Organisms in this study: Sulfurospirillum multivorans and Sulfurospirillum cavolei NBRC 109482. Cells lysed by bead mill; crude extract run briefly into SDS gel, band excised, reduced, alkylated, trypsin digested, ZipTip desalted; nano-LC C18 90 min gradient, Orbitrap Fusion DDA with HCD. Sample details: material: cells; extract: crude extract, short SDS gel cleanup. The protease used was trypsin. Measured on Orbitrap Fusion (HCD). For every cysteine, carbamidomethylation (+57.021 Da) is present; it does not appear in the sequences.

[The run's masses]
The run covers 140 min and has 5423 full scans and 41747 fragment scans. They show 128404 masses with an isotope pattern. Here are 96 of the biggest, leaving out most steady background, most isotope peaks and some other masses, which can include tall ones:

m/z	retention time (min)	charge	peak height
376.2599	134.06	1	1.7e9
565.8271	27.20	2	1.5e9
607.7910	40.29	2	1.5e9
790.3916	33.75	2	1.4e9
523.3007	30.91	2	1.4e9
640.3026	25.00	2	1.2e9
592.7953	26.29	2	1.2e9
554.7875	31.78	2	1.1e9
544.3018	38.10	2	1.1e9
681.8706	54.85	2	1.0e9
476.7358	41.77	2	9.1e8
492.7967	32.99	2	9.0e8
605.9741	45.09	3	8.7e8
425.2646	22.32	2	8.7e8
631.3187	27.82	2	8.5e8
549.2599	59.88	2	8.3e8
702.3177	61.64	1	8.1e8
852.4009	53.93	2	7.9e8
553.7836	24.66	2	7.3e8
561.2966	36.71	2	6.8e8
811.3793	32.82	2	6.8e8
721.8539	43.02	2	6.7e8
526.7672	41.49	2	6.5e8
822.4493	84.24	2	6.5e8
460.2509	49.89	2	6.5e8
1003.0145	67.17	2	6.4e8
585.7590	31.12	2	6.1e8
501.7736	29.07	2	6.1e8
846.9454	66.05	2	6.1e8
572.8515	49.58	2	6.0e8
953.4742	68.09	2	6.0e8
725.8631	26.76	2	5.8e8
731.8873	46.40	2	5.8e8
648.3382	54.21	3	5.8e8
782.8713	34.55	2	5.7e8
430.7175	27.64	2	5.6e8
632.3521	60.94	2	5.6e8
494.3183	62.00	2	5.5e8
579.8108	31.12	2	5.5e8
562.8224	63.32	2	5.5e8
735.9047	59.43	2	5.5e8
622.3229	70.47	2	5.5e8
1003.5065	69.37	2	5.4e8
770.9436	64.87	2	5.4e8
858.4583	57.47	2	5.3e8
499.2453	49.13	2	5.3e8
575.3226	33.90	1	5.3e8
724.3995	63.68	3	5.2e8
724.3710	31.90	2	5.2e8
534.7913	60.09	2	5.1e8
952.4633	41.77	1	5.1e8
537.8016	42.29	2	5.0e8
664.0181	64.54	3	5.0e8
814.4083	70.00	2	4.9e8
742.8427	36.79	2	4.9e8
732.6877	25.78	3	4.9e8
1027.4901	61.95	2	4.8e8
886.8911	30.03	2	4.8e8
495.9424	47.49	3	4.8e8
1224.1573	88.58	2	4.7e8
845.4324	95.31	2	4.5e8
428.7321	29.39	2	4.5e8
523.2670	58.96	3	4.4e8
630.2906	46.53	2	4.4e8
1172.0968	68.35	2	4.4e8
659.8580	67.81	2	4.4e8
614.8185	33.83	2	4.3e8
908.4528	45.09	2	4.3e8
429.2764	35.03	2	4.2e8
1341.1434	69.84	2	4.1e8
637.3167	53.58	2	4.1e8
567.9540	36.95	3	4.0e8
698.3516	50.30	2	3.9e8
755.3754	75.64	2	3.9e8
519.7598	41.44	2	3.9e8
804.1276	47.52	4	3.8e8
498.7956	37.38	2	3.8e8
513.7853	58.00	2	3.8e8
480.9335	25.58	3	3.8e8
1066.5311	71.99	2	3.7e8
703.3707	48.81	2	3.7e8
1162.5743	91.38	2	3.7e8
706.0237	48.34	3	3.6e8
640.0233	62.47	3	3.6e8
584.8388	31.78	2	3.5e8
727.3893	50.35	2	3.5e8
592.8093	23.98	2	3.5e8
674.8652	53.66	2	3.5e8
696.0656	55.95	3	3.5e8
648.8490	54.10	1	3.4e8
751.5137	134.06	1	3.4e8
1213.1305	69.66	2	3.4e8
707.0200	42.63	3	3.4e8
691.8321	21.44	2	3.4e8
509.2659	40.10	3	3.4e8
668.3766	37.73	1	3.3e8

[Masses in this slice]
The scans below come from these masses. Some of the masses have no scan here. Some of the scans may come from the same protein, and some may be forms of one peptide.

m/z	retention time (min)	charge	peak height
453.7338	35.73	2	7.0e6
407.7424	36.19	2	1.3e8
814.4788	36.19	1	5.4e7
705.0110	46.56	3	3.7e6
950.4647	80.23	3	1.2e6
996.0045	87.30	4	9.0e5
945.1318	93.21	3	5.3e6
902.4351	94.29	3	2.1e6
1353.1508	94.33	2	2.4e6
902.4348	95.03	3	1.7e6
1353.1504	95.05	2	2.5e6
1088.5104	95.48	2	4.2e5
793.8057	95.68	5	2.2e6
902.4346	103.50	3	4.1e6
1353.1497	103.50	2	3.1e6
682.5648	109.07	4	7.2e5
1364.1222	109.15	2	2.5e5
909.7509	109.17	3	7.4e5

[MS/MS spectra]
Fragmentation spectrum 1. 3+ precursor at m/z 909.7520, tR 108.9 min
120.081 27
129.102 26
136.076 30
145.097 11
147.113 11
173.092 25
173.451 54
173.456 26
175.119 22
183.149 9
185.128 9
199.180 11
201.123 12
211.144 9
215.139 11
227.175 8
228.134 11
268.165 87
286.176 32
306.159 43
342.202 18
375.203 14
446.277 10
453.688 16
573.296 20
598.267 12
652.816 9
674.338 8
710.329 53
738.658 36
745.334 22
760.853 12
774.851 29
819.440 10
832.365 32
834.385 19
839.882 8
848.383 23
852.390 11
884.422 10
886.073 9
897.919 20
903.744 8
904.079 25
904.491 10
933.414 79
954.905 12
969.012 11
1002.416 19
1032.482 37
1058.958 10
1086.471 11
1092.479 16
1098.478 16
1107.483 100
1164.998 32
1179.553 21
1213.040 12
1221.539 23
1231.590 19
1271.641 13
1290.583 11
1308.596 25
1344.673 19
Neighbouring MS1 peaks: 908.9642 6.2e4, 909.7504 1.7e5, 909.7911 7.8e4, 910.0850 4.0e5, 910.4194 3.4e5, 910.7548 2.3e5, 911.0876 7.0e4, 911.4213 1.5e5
Top candidate: ATIIDPLNSPLMDEFVTSFYEMR with a calcium ion in place of two protons (+37.947 Da) (unlocalised) (prob. 90%)
Source protein: Phosphate acetyltransferase (pta, A0AA86DY27)
Fragment annotation: y1 175.119, y2 306.159, y4 598.267, y5 745.334, y6 832.365, y7 933.414, y8 1032.482, y9 1179.553, y10 1308.596, y16++ 1002.416, y17++ 1058.958, y18++ 1107.483, y19++ 1164.998, y20++ 1221.539, y21+++ 852.390, y22+++ 886.073, b2 173.092, b3 286.176, y10-H2O 1290.583, y18-H2O++ 1098.478, b3-H2O 268.165, a2 145.097, precursor-H2O+++ 903.744, precursor-NH3+++ 904.079, int PL-CO 183.149, int II-CO 199.180, int VT 201.123, int PL 211.144, int TI 215.139, int II 227.175, int LN 228.134, int IID 342.202, imm. F 120.081, imm. Y 136.076

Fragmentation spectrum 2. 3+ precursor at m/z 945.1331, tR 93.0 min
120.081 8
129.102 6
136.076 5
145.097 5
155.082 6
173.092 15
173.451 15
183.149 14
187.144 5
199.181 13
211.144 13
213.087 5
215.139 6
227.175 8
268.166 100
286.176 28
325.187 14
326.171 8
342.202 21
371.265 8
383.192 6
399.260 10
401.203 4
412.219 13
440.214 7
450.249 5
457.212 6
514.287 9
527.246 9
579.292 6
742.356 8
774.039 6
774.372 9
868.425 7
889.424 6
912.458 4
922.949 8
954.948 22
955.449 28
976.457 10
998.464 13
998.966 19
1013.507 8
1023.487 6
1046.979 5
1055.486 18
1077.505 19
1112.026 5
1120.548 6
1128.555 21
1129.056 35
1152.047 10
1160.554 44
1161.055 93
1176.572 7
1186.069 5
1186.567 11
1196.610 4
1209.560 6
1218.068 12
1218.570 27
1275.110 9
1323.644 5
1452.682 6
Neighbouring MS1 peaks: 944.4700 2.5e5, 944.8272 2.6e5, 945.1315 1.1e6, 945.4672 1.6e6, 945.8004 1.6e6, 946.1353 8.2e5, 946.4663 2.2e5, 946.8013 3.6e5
Compared with scan 1, the neutral mass is about 106.14 Da heavier. The peaks in common include that scan's b2 and b3. Shifted by that mass, divided by the ion's charge: scan 1's y16++ to 1055.486 (y17++ here), y17++ to 1112.026 (y18++ here), y18++ to 1160.554 (y19++ here), y19++ to 1218.068 (y20++ here).
Top candidate: ATIIDPLNSPLMDEFVTSFYEM(ox)RK (prob. 99%)
Source protein: Phosphate acetyltransferase (pta, A0AA86DY27)
Fragment annotation: y3 450.249, y4 579.292, y5 742.356, y6 889.424, y7 976.457, y8 1077.505, y9 1176.572, y10 1323.644, y11 1452.682, y15++ 954.948, y16++ 998.464, y17++ 1055.486, y18++ 1112.026, y19++ 1160.554, y20++ 1218.068, b2 173.092, b3 286.176, b4 399.260, b5 514.287, y1-H2O 129.102, y7-CH4SO 912.458, y8-CH4SO 1013.507, y15-CH4SO++ 922.949, y17-CH4SO++ 1023.487, y17-NH3++ 1046.979, y19-CH4SO++ 1128.555, y19-NH3++ 1152.047, y20-CH4SO++ 1186.069, y20-NH3++ 1209.560, b2-H2O 155.082, b3-H2O 268.166, a2 145.097, a4 371.265, int PL-CO 183.149, int TI-CO 187.144, int II-CO 199.181, int PL 211.144, int DP 213.087, int TI 215.139, int II 227.175, int PLN 325.187, int IDP 326.171, int IID 342.202, int PLNS 412.219, int DPLN 440.214, int PLMD 457.212, imm. F 120.081, imm. Y 136.076, y15++ M+1 955.449, y16++ M+1 998.966, y19-CH4SO++ M+1 1129.056, y19++ M+1 1161.055, y20-CH4SO++ M+1 1186.567, y20++ M+1 1218.570

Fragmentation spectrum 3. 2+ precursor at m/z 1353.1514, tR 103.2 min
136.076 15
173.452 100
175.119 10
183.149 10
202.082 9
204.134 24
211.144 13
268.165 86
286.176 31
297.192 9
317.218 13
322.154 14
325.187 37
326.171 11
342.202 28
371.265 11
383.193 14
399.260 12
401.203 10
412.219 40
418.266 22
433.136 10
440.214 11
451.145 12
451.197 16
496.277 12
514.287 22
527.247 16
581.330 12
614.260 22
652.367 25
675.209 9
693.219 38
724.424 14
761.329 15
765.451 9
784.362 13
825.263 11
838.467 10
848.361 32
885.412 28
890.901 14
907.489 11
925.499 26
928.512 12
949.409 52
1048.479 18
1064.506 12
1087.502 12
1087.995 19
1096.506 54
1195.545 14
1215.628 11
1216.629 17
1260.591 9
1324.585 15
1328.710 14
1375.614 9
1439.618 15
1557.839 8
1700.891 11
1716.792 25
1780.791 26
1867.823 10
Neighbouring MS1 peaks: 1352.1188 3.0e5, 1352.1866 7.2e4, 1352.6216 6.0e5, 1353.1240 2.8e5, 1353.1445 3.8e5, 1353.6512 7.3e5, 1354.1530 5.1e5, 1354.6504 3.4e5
Compared with scan 2, this peptide measures about 128.09 Da lighter. Recurring here: scan 2's b3, b4 and b5. Shifted by that mass: that scan's y3 to 322.154 (y2 here), y4 to 451.197 (y3 here), y5 to 614.260 (y4 here), y6 to 761.329 (y5 here), y7 to 848.361 (y6 here).
Top candidate: ATIIDPLNSPLMDEFVTSFYEM(ox)R (prob. 99%)
Source protein: Phosphate acetyltransferase (pta, A0AA86DY27)
Fragment annotation: y1 175.119, y2 322.154, y3 451.197, y4 614.260, y5 761.329, y6 848.361, y7 949.409, y8 1048.479, y9 1195.545, y10 1324.585, y11 1439.618, y14 1780.791, y14++ 890.901, y15 1867.823, y18++ 1096.506, b3 286.176, b4 399.260, b5 514.287, b7 724.424, b8 838.467, b9 925.499, y6-CH4SO 784.362, y7-CH4SO 885.412, y10-CH4SO 1260.591, y11-CH4SO 1375.614, y14-CH4SO 1716.792, y18-CH4SO++ 1064.506, y18-H2O++ 1087.502, y18-NH3++ 1087.995, b3-H2O 268.165, b5-H2O 496.277, b9-H2O 907.489, a4 371.265, int PL-CO 183.149, int NS 202.082, int PL 211.144, int PLN 325.187, int IDP 326.171, int IID 342.202, int PLNS 412.219, int DPLN 440.214, imm. Y 136.076

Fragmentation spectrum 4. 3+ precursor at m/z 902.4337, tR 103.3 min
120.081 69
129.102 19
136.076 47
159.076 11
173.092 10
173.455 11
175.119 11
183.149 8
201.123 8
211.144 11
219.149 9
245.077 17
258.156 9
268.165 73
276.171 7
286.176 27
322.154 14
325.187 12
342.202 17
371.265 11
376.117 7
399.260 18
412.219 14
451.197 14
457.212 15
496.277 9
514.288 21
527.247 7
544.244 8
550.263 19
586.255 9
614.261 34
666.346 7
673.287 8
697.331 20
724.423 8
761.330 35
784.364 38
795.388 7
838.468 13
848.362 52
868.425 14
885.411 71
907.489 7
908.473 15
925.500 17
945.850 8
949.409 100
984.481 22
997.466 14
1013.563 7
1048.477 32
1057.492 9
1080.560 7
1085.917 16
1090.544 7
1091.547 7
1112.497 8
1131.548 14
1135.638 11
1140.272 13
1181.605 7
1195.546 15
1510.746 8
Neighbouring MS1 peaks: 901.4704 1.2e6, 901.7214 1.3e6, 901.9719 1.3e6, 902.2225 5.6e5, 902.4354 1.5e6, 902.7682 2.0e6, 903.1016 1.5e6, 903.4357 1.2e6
The same neutral mass as scan 3, at another charge and at about the same time. The peaks in common include that scan's y2, y3, y4, y5, y6, y7, y8 and y9.
Top candidate: ATIIDPLNSPLMDEFVTSFYEM(ox)R (prob. 99%)
Source protein: Phosphate acetyltransferase (pta, A0AA86DY27)
Fragment annotation: y1 175.119, y2 322.154, y3 451.197, y4 614.261, y5 761.330, y6 848.362, y7 949.409, y8 1048.477, y9 1195.546, b2 173.092, b3 286.176, b4 399.260, b5 514.288, b7 724.423, b8 838.468, b9 925.500, b11 1135.638, b14 1510.746, y2-CH4SO 258.156, y4-CH4SO 550.263, y5-CH4SO 697.331, y6-CH4SO 784.364, y7-CH4SO 885.411, y8-CH4SO 984.481, y9-CH4SO 1131.548, b3-H2O 268.165, b5-H2O 496.277, b9-H2O 907.489, b9-NH3 908.473, a4 371.265, int PL-CO 183.149, int VT 201.123, int PL 211.144, int DE 245.077, int PLN 325.187, int IID 342.202, int MDE 376.117, int PLNS 412.219, int PLMD 457.212, int PLMDE 586.255, imm. F 120.081, imm. Y 136.076
Likely co-fragmented peptide: FKIPYFTTVAAAAAATTAIEYIQDK/3 at m/z 902.15, with b2 276.171, y5 666.346, y6 795.388, y9 1080.560, y10 1181.605

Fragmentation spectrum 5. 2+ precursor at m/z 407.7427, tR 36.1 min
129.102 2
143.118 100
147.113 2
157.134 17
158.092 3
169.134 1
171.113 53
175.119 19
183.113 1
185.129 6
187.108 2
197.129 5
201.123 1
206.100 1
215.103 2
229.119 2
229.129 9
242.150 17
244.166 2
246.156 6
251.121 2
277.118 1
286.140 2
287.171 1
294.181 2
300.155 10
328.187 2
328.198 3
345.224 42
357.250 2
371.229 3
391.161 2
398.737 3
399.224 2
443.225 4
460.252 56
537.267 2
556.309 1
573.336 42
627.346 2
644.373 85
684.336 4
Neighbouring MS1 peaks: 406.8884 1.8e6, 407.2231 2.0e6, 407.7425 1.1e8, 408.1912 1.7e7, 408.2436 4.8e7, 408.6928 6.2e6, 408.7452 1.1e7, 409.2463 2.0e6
Top candidate: GLALDVAR (prob. 99%)
Source protein: Phosphate acetyltransferase (pta, A0AA86DY27)
Fragment annotation: y1 175.119, y2 246.156, y3 345.224, y4 460.252, y5 573.336, y5++ 287.171, y6 644.373, b2 171.113, b3 242.150, y1-NH3 158.092, y2-NH3 229.129, y3-NH3 328.198, y4-NH3 443.225, y5-NH3 556.309, y6-NH3 627.346, a2 143.118, precursor-H2O++ 398.737, int LA-CO 157.134, int LA 185.129, int DV-CO 187.108, int LD-CO 201.123, int DV 215.103, int LD 229.119, int DVA 286.140, int ALD 300.155, int LDV 328.187, int ALDV 399.224

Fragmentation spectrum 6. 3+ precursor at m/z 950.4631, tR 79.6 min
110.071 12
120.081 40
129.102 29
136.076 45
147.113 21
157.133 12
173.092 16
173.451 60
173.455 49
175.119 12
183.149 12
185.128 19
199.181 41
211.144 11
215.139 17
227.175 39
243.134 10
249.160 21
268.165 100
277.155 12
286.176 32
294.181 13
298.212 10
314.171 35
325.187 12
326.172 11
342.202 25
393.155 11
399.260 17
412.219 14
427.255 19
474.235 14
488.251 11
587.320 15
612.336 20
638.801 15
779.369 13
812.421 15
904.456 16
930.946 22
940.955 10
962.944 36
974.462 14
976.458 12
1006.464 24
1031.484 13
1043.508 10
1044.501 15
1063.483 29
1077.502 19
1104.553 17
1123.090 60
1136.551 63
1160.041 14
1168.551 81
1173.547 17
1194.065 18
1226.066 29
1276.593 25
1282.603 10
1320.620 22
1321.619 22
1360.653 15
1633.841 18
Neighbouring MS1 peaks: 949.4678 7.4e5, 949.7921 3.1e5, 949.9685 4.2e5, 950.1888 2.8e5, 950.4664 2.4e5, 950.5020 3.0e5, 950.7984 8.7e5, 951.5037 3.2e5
Compared with scan 2, this peptide measures about 15.99 Da heavier. The peaks in common include scan 2's b2, b3, b4, y7 and y8. Moved by the same mass, divided by the ion's charge: scan 2's y15++ to 962.944, y16++ to 1006.464, y17++ to 1063.483, y19++ to 1168.551, y20++ to 1226.066.
Top candidate: ATIIDPLNSPLM(ox)DEFVTSFYEM(ox)RK (prob. 90%)
Source protein: Phosphate acetyltransferase (pta, A0AA86DY27)
Fragment annotation: y1 147.113, y7 976.458, y8 1077.502, y15++ 962.944, y16++ 1006.464, y17++ 1063.483, y19++ 1168.551, y20++ 1226.066, y21++ 1282.603, b2 173.092, b3 286.176, b4 399.260, y1-H2O 129.102, y15-CH4SO++ 930.946, y16-CH4SO++ 974.462, y17-CH4SO++ 1031.484, y19-CH4SO++ 1136.551, y19-NH3++ 1160.041, y20-CH4SO++ 1194.065, b3-H2O 268.165, int PLN 325.187, int IDP 326.172, int IID 342.202, int PLNS 412.219, imm. F 120.081, imm. Y 136.076

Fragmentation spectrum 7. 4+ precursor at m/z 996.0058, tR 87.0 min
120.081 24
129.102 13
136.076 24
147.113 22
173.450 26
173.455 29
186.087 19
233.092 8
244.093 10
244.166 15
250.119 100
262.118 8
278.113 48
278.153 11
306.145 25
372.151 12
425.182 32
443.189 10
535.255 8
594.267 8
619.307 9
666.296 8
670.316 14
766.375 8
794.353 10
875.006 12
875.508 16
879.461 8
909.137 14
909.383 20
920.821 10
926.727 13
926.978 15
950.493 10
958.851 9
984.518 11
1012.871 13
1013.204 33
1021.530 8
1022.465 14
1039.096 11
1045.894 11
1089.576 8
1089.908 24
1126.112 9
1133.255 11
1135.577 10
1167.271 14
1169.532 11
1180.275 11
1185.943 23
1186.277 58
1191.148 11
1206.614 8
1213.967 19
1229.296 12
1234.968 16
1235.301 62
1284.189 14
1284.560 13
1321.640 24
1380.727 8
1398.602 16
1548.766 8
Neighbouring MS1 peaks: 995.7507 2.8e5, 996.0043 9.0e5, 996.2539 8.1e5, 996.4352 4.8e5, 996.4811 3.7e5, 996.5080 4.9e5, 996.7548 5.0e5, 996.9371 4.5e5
Top candidate: NYFGTMMVYLGHADGM(ox)VSGAIHTTQETIRPALQIIK at M+1 (prob. 50%) or NYFGTMMVYLGH(ox)ADGMVSGAIHTTQETIRPALQIIK at M+1 (prob. 20%) or NYFGTMM(ox)VYLGHADGMVSGAIHTTQETIRPALQIIK at M+1 (prob. 10%) or NYFGTM(ox)MVYLGHADGMVSGAIHTTQETIRPALQIIK at M+1 (prob. 10%)
The fragments leave the site open.
Source protein: Phosphate acetyltransferase (pta, A0AA86DY27)
Fragment annotation, assuming the first: y1 147.113, y15++ 875.006, y19++ 1039.096, y26++ 1380.727, y26+++ 920.821, y28+++ 1012.871, y29+++ 1045.894, y30+++ 1089.576, y31+++ 1133.255, y33+++ 1185.943, y34+++ 1234.968, b2 278.113, b3 425.182, y1-H2O 129.102, a2 250.119, int ADG 244.093, int FGT 306.145, imm. F 120.081, imm. Y 136.076, y15++ M+1 875.508, y28+++ M+1 1013.204, y30+++ M+1 1089.908, y33+++ M+1 1186.277, y34+++ M+1 1235.301

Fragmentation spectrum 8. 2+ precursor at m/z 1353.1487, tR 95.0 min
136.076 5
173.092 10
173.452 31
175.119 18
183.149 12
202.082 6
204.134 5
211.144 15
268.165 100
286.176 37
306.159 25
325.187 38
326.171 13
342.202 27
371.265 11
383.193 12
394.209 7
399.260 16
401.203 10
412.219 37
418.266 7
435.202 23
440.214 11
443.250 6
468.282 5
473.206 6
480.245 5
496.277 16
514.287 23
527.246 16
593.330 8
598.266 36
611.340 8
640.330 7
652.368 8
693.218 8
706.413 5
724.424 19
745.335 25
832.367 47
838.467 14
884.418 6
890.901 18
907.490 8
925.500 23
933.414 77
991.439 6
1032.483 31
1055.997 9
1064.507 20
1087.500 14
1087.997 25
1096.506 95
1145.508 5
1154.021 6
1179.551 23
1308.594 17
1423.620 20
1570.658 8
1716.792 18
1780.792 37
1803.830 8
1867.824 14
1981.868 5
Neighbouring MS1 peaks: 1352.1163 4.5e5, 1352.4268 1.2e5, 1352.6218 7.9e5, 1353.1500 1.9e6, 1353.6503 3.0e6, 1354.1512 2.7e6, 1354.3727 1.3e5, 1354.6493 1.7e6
The same neutral mass as scan 4, in a different charge state, but 8 min earlier. A modification may sit on another residue here, which would move the fragments between the two sites. Shared peaks include that scan's b2, b3, b4, b5, b7, b8, b9 and y1.
Top candidate: ATIIDPLNSPLM(ox)DEFVTSFYEMR (prob. 99%)
Source protein: Phosphate acetyltransferase (pta, A0AA86DY27)
Fragment annotation: y1 175.119, y2 306.159, y3 435.202, y4 598.266, y5 745.335, y6 832.367, y7 933.414, y8 1032.483, y9 1179.551, y10 1308.594, y11 1423.620, y12 1570.658, y14 1780.792, y14++ 890.901, y15 1867.824, y16 1981.868, y16++ 991.439, y18++ 1096.506, y19++ 1154.021, b2 173.092, b3 286.176, b4 399.260, b5 514.287, b6 611.340, b7 724.424, b8 838.467, b9 925.500, y14-CH4SO 1716.792, y15-CH4SO 1803.830, y18-CH4SO++ 1064.507, y18-H2O++ 1087.500, y18-NH3++ 1087.997, y19-NH3++ 1145.508, b3-H2O 268.165, b5-H2O 496.277, b6-H2O 593.330, b7-H2O 706.413, b9-H2O 907.490, a4 371.265, int PL-CO 183.149, int NS 202.082, int PL 211.144, int PLN 325.187, int IDP 326.171, int IID 342.202, int PLNS 412.219, int DPLN 440.214, int TIID 443.250, int PLM(ox)D 473.206, imm. Y 136.076

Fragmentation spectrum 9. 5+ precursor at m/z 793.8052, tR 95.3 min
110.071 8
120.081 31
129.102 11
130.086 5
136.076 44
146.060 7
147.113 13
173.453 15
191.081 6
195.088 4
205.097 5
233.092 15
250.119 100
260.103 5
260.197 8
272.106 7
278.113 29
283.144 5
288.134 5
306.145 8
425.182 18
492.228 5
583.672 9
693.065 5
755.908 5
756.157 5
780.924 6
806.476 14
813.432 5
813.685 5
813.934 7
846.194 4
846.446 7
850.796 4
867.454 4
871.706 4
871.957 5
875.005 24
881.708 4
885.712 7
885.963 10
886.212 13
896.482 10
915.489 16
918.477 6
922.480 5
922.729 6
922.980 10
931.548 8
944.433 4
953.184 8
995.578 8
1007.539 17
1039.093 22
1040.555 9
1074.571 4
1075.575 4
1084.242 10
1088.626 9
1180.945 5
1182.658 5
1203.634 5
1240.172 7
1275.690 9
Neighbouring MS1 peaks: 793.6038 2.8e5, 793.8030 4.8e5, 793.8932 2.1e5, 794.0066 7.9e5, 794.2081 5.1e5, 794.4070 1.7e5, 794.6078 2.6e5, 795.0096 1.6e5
Top candidate: NYFGTMMVYLGHADGMVSGAIHTTQETIRPALQIIK at M+1 (prob. 99%)
Source protein: Phosphate acetyltransferase (pta, A0AA86DY27)
Fragment annotation: y1 147.113, y2 260.197, y14++ 806.476, y15++ 875.005, y15+++ 583.672, y16++ 931.548, y18++ 995.578, y19++ 1039.093, y19+++ 693.065, y20++ 1088.626, y22++ 1182.658, y23++ 1240.172, y24++ 1275.690, y24+++ 850.796, y25+++ 896.482, y26+++ 915.489, y27+++ 953.184, y28+++ 1007.539, y29+++ 1040.555, y30+++ 1084.242, b2 278.113, b3 425.182, y1-H2O 129.102, y1-NH3 130.086, b2-H2O 260.103, a2 250.119, int GH 195.088, int FG 205.097, int FGT-H2O 288.134, int FGT 306.145, imm. H 110.071, imm. F 120.081, imm. Y 136.076

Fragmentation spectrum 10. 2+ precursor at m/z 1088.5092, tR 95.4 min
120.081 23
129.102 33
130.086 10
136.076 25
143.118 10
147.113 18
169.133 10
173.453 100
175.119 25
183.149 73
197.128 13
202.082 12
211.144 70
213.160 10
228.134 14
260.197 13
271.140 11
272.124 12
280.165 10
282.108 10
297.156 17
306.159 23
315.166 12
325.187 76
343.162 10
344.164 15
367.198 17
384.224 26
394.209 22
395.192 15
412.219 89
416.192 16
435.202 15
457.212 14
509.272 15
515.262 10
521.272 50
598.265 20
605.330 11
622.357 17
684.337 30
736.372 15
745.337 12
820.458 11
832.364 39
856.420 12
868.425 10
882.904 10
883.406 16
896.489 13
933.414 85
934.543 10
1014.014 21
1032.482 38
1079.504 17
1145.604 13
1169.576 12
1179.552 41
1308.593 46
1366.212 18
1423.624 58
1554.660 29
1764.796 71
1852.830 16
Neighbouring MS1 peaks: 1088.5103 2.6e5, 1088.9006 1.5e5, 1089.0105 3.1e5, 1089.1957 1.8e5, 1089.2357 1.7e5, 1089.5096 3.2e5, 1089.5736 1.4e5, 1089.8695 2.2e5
Against scan 8, this peptide measures about 529.28 Da lighter. The peaks in common include scan 8's y4, y5, y6, y7, y8, y9, y10 and y11.
Top candidate: PLNSPLMDEFVTSFYEMR (prob. 99%)
Source protein: Phosphate acetyltransferase (pta, A0AA86DY27)
Fragment annotation: y1 175.119, y2 306.159, y3 435.202, y4 598.265, y5 745.337, y6 832.364, y7 933.414, y8 1032.482, y9 1179.552, y10 1308.593, y11 1423.624, y12 1554.660, y14 1764.796, y14++ 882.904, b2 211.144, b3 325.187, b4 412.219, b5 509.272, b6 622.357, b8 868.425, b4-H2O 394.209, b4-NH3 395.192, b6-NH3 605.330, b7-NH3 736.372, a2 183.149, a4 384.224, precursor-H2O++ 1079.504, int NS 202.082, int LN 228.134, int LNS-H2O 297.156, int LNS 315.166, int PLMD 457.212, imm. F 120.081, imm. Y 136.076, y14++ M+1 883.406

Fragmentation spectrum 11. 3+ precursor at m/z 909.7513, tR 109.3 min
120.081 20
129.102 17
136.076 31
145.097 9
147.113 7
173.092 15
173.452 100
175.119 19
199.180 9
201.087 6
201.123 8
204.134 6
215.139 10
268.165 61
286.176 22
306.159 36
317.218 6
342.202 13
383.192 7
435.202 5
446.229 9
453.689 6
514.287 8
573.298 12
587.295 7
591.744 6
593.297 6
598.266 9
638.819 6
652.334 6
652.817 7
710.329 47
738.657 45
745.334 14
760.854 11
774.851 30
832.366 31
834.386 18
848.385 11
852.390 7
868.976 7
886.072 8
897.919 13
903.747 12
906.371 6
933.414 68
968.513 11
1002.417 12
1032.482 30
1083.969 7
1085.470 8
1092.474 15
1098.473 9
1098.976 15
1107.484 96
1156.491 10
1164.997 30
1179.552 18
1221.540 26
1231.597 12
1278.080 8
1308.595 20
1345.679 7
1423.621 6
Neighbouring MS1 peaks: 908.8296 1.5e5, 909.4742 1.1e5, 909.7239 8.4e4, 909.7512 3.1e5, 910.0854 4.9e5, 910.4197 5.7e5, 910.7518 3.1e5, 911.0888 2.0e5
The same neutral mass and time as scan 1, whose y9, y10, y16++, y18++, y19++, y20++, y21+++ and y22+++ are here too. So this is probably the same peptide, although on its own this scan gives no match.
Top candidate: unidentified

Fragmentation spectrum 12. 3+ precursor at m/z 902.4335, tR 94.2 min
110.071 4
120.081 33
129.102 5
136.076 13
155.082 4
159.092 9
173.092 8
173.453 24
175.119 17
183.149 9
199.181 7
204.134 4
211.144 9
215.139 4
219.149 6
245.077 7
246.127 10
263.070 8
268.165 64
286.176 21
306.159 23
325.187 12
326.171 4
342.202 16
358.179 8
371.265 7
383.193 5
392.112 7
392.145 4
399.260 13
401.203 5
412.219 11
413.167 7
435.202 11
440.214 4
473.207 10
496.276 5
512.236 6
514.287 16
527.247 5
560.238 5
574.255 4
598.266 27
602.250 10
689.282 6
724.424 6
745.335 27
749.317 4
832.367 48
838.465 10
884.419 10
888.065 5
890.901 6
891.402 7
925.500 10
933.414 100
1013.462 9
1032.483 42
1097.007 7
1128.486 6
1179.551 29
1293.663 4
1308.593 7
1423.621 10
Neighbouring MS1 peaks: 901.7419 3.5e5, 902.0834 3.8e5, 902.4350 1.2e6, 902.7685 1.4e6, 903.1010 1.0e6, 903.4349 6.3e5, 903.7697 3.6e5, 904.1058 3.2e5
The same precursor as scan 4, but 9 min earlier. A modification may sit on another residue here, which would move the fragments between the two sites. Recurring here: that scan's b2, b3, b4, b5, b7, b8, b9 and y1.
Top candidate: ATIIDPLNSPLM(ox)DEFVTSFYEMR (prob. 99%)
Source protein: Phosphate acetyltransferase (pta, A0AA86DY27)
Fragment annotation: y1 175.119, y2 306.159, y3 435.202, y4 598.266, y5 745.335, y6 832.367, y7 933.414, y8 1032.483, y9 1179.551, y10 1308.593, y11 1423.621, y14++ 890.901, b2 173.092, b3 286.176, b4 399.260, b5 514.287, b7 724.424, b8 838.465, b9 925.500, b2-H2O 155.082, b3-H2O 268.165, b5-H2O 496.276, a4 371.265, int PL-CO 183.149, int PL 211.144, int TI 215.139, int DE 245.077, int M(ox)D 263.070, int PLN 325.187, int IDP 326.171, int IID 342.202, int PLM(ox) 358.179, int M(ox)DE 392.112, int DEF 392.145, int PLNS 412.219, int DPLN 440.214, int PLM(ox)D 473.207, int PLM(ox)DE 602.250, int PLM(ox)DEF 749.317, imm. F 120.081, imm. Y 136.076, y14++ M+1 891.402

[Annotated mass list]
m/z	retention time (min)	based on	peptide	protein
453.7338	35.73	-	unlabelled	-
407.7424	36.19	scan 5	GLALDVAR	pta
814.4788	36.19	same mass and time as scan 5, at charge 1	GLALDVAR	pta
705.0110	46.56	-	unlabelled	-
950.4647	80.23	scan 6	ATIIDPLNSPLM(ox)DEFVTSFYEM(ox)RK	pta
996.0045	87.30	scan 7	NYFGTMMVYLGHADGM(ox)VSGAIHTTQETIRPALQIIK at M+1 (site uncertain)	pta
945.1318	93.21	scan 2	ATIIDPLNSPLMDEFVTSFYEM(ox)RK	pta
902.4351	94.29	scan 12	ATIIDPLNSPLM(ox)DEFVTSFYEMR	pta
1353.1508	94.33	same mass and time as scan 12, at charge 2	ATIIDPLNSPLM(ox)DEFVTSFYEMR	pta
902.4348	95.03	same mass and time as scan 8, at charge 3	ATIIDPLNSPLM(ox)DEFVTSFYEMR	pta
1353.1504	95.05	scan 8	ATIIDPLNSPLM(ox)DEFVTSFYEMR	pta
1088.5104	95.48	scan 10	PLNSPLMDEFVTSFYEMR	pta
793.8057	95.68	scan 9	NYFGTMMVYLGHADGMVSGAIHTTQETIRPALQIIK at M+1	pta
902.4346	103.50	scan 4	ATIIDPLNSPLMDEFVTSFYEM(ox)R	pta
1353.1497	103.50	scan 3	ATIIDPLNSPLMDEFVTSFYEM(ox)R	pta
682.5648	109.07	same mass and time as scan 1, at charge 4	ATIIDPLNSPLMDEFVTSFYEMR with a calcium ion in place of two protons (+37.947 Da) (unlocalised)	pta
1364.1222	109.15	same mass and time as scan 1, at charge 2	ATIIDPLNSPLMDEFVTSFYEMR with a calcium ion in place of two protons (+37.947 Da); the site is not settled	pta
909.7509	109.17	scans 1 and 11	ATIIDPLNSPLMDEFVTSFYEMR, carrying a calcium ion in place of two protons (+37.947 Da) at an undetermined site	pta

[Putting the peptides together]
- Scans 1, 2, 3, 4, 5, 6, 7, 8, 9, 10 and 12: 5 peptides of Phosphate acetyltransferase (pta, A0AA86DY27). These scans cover residues 438-461, 464-471 and 478-513 of its 702 residues.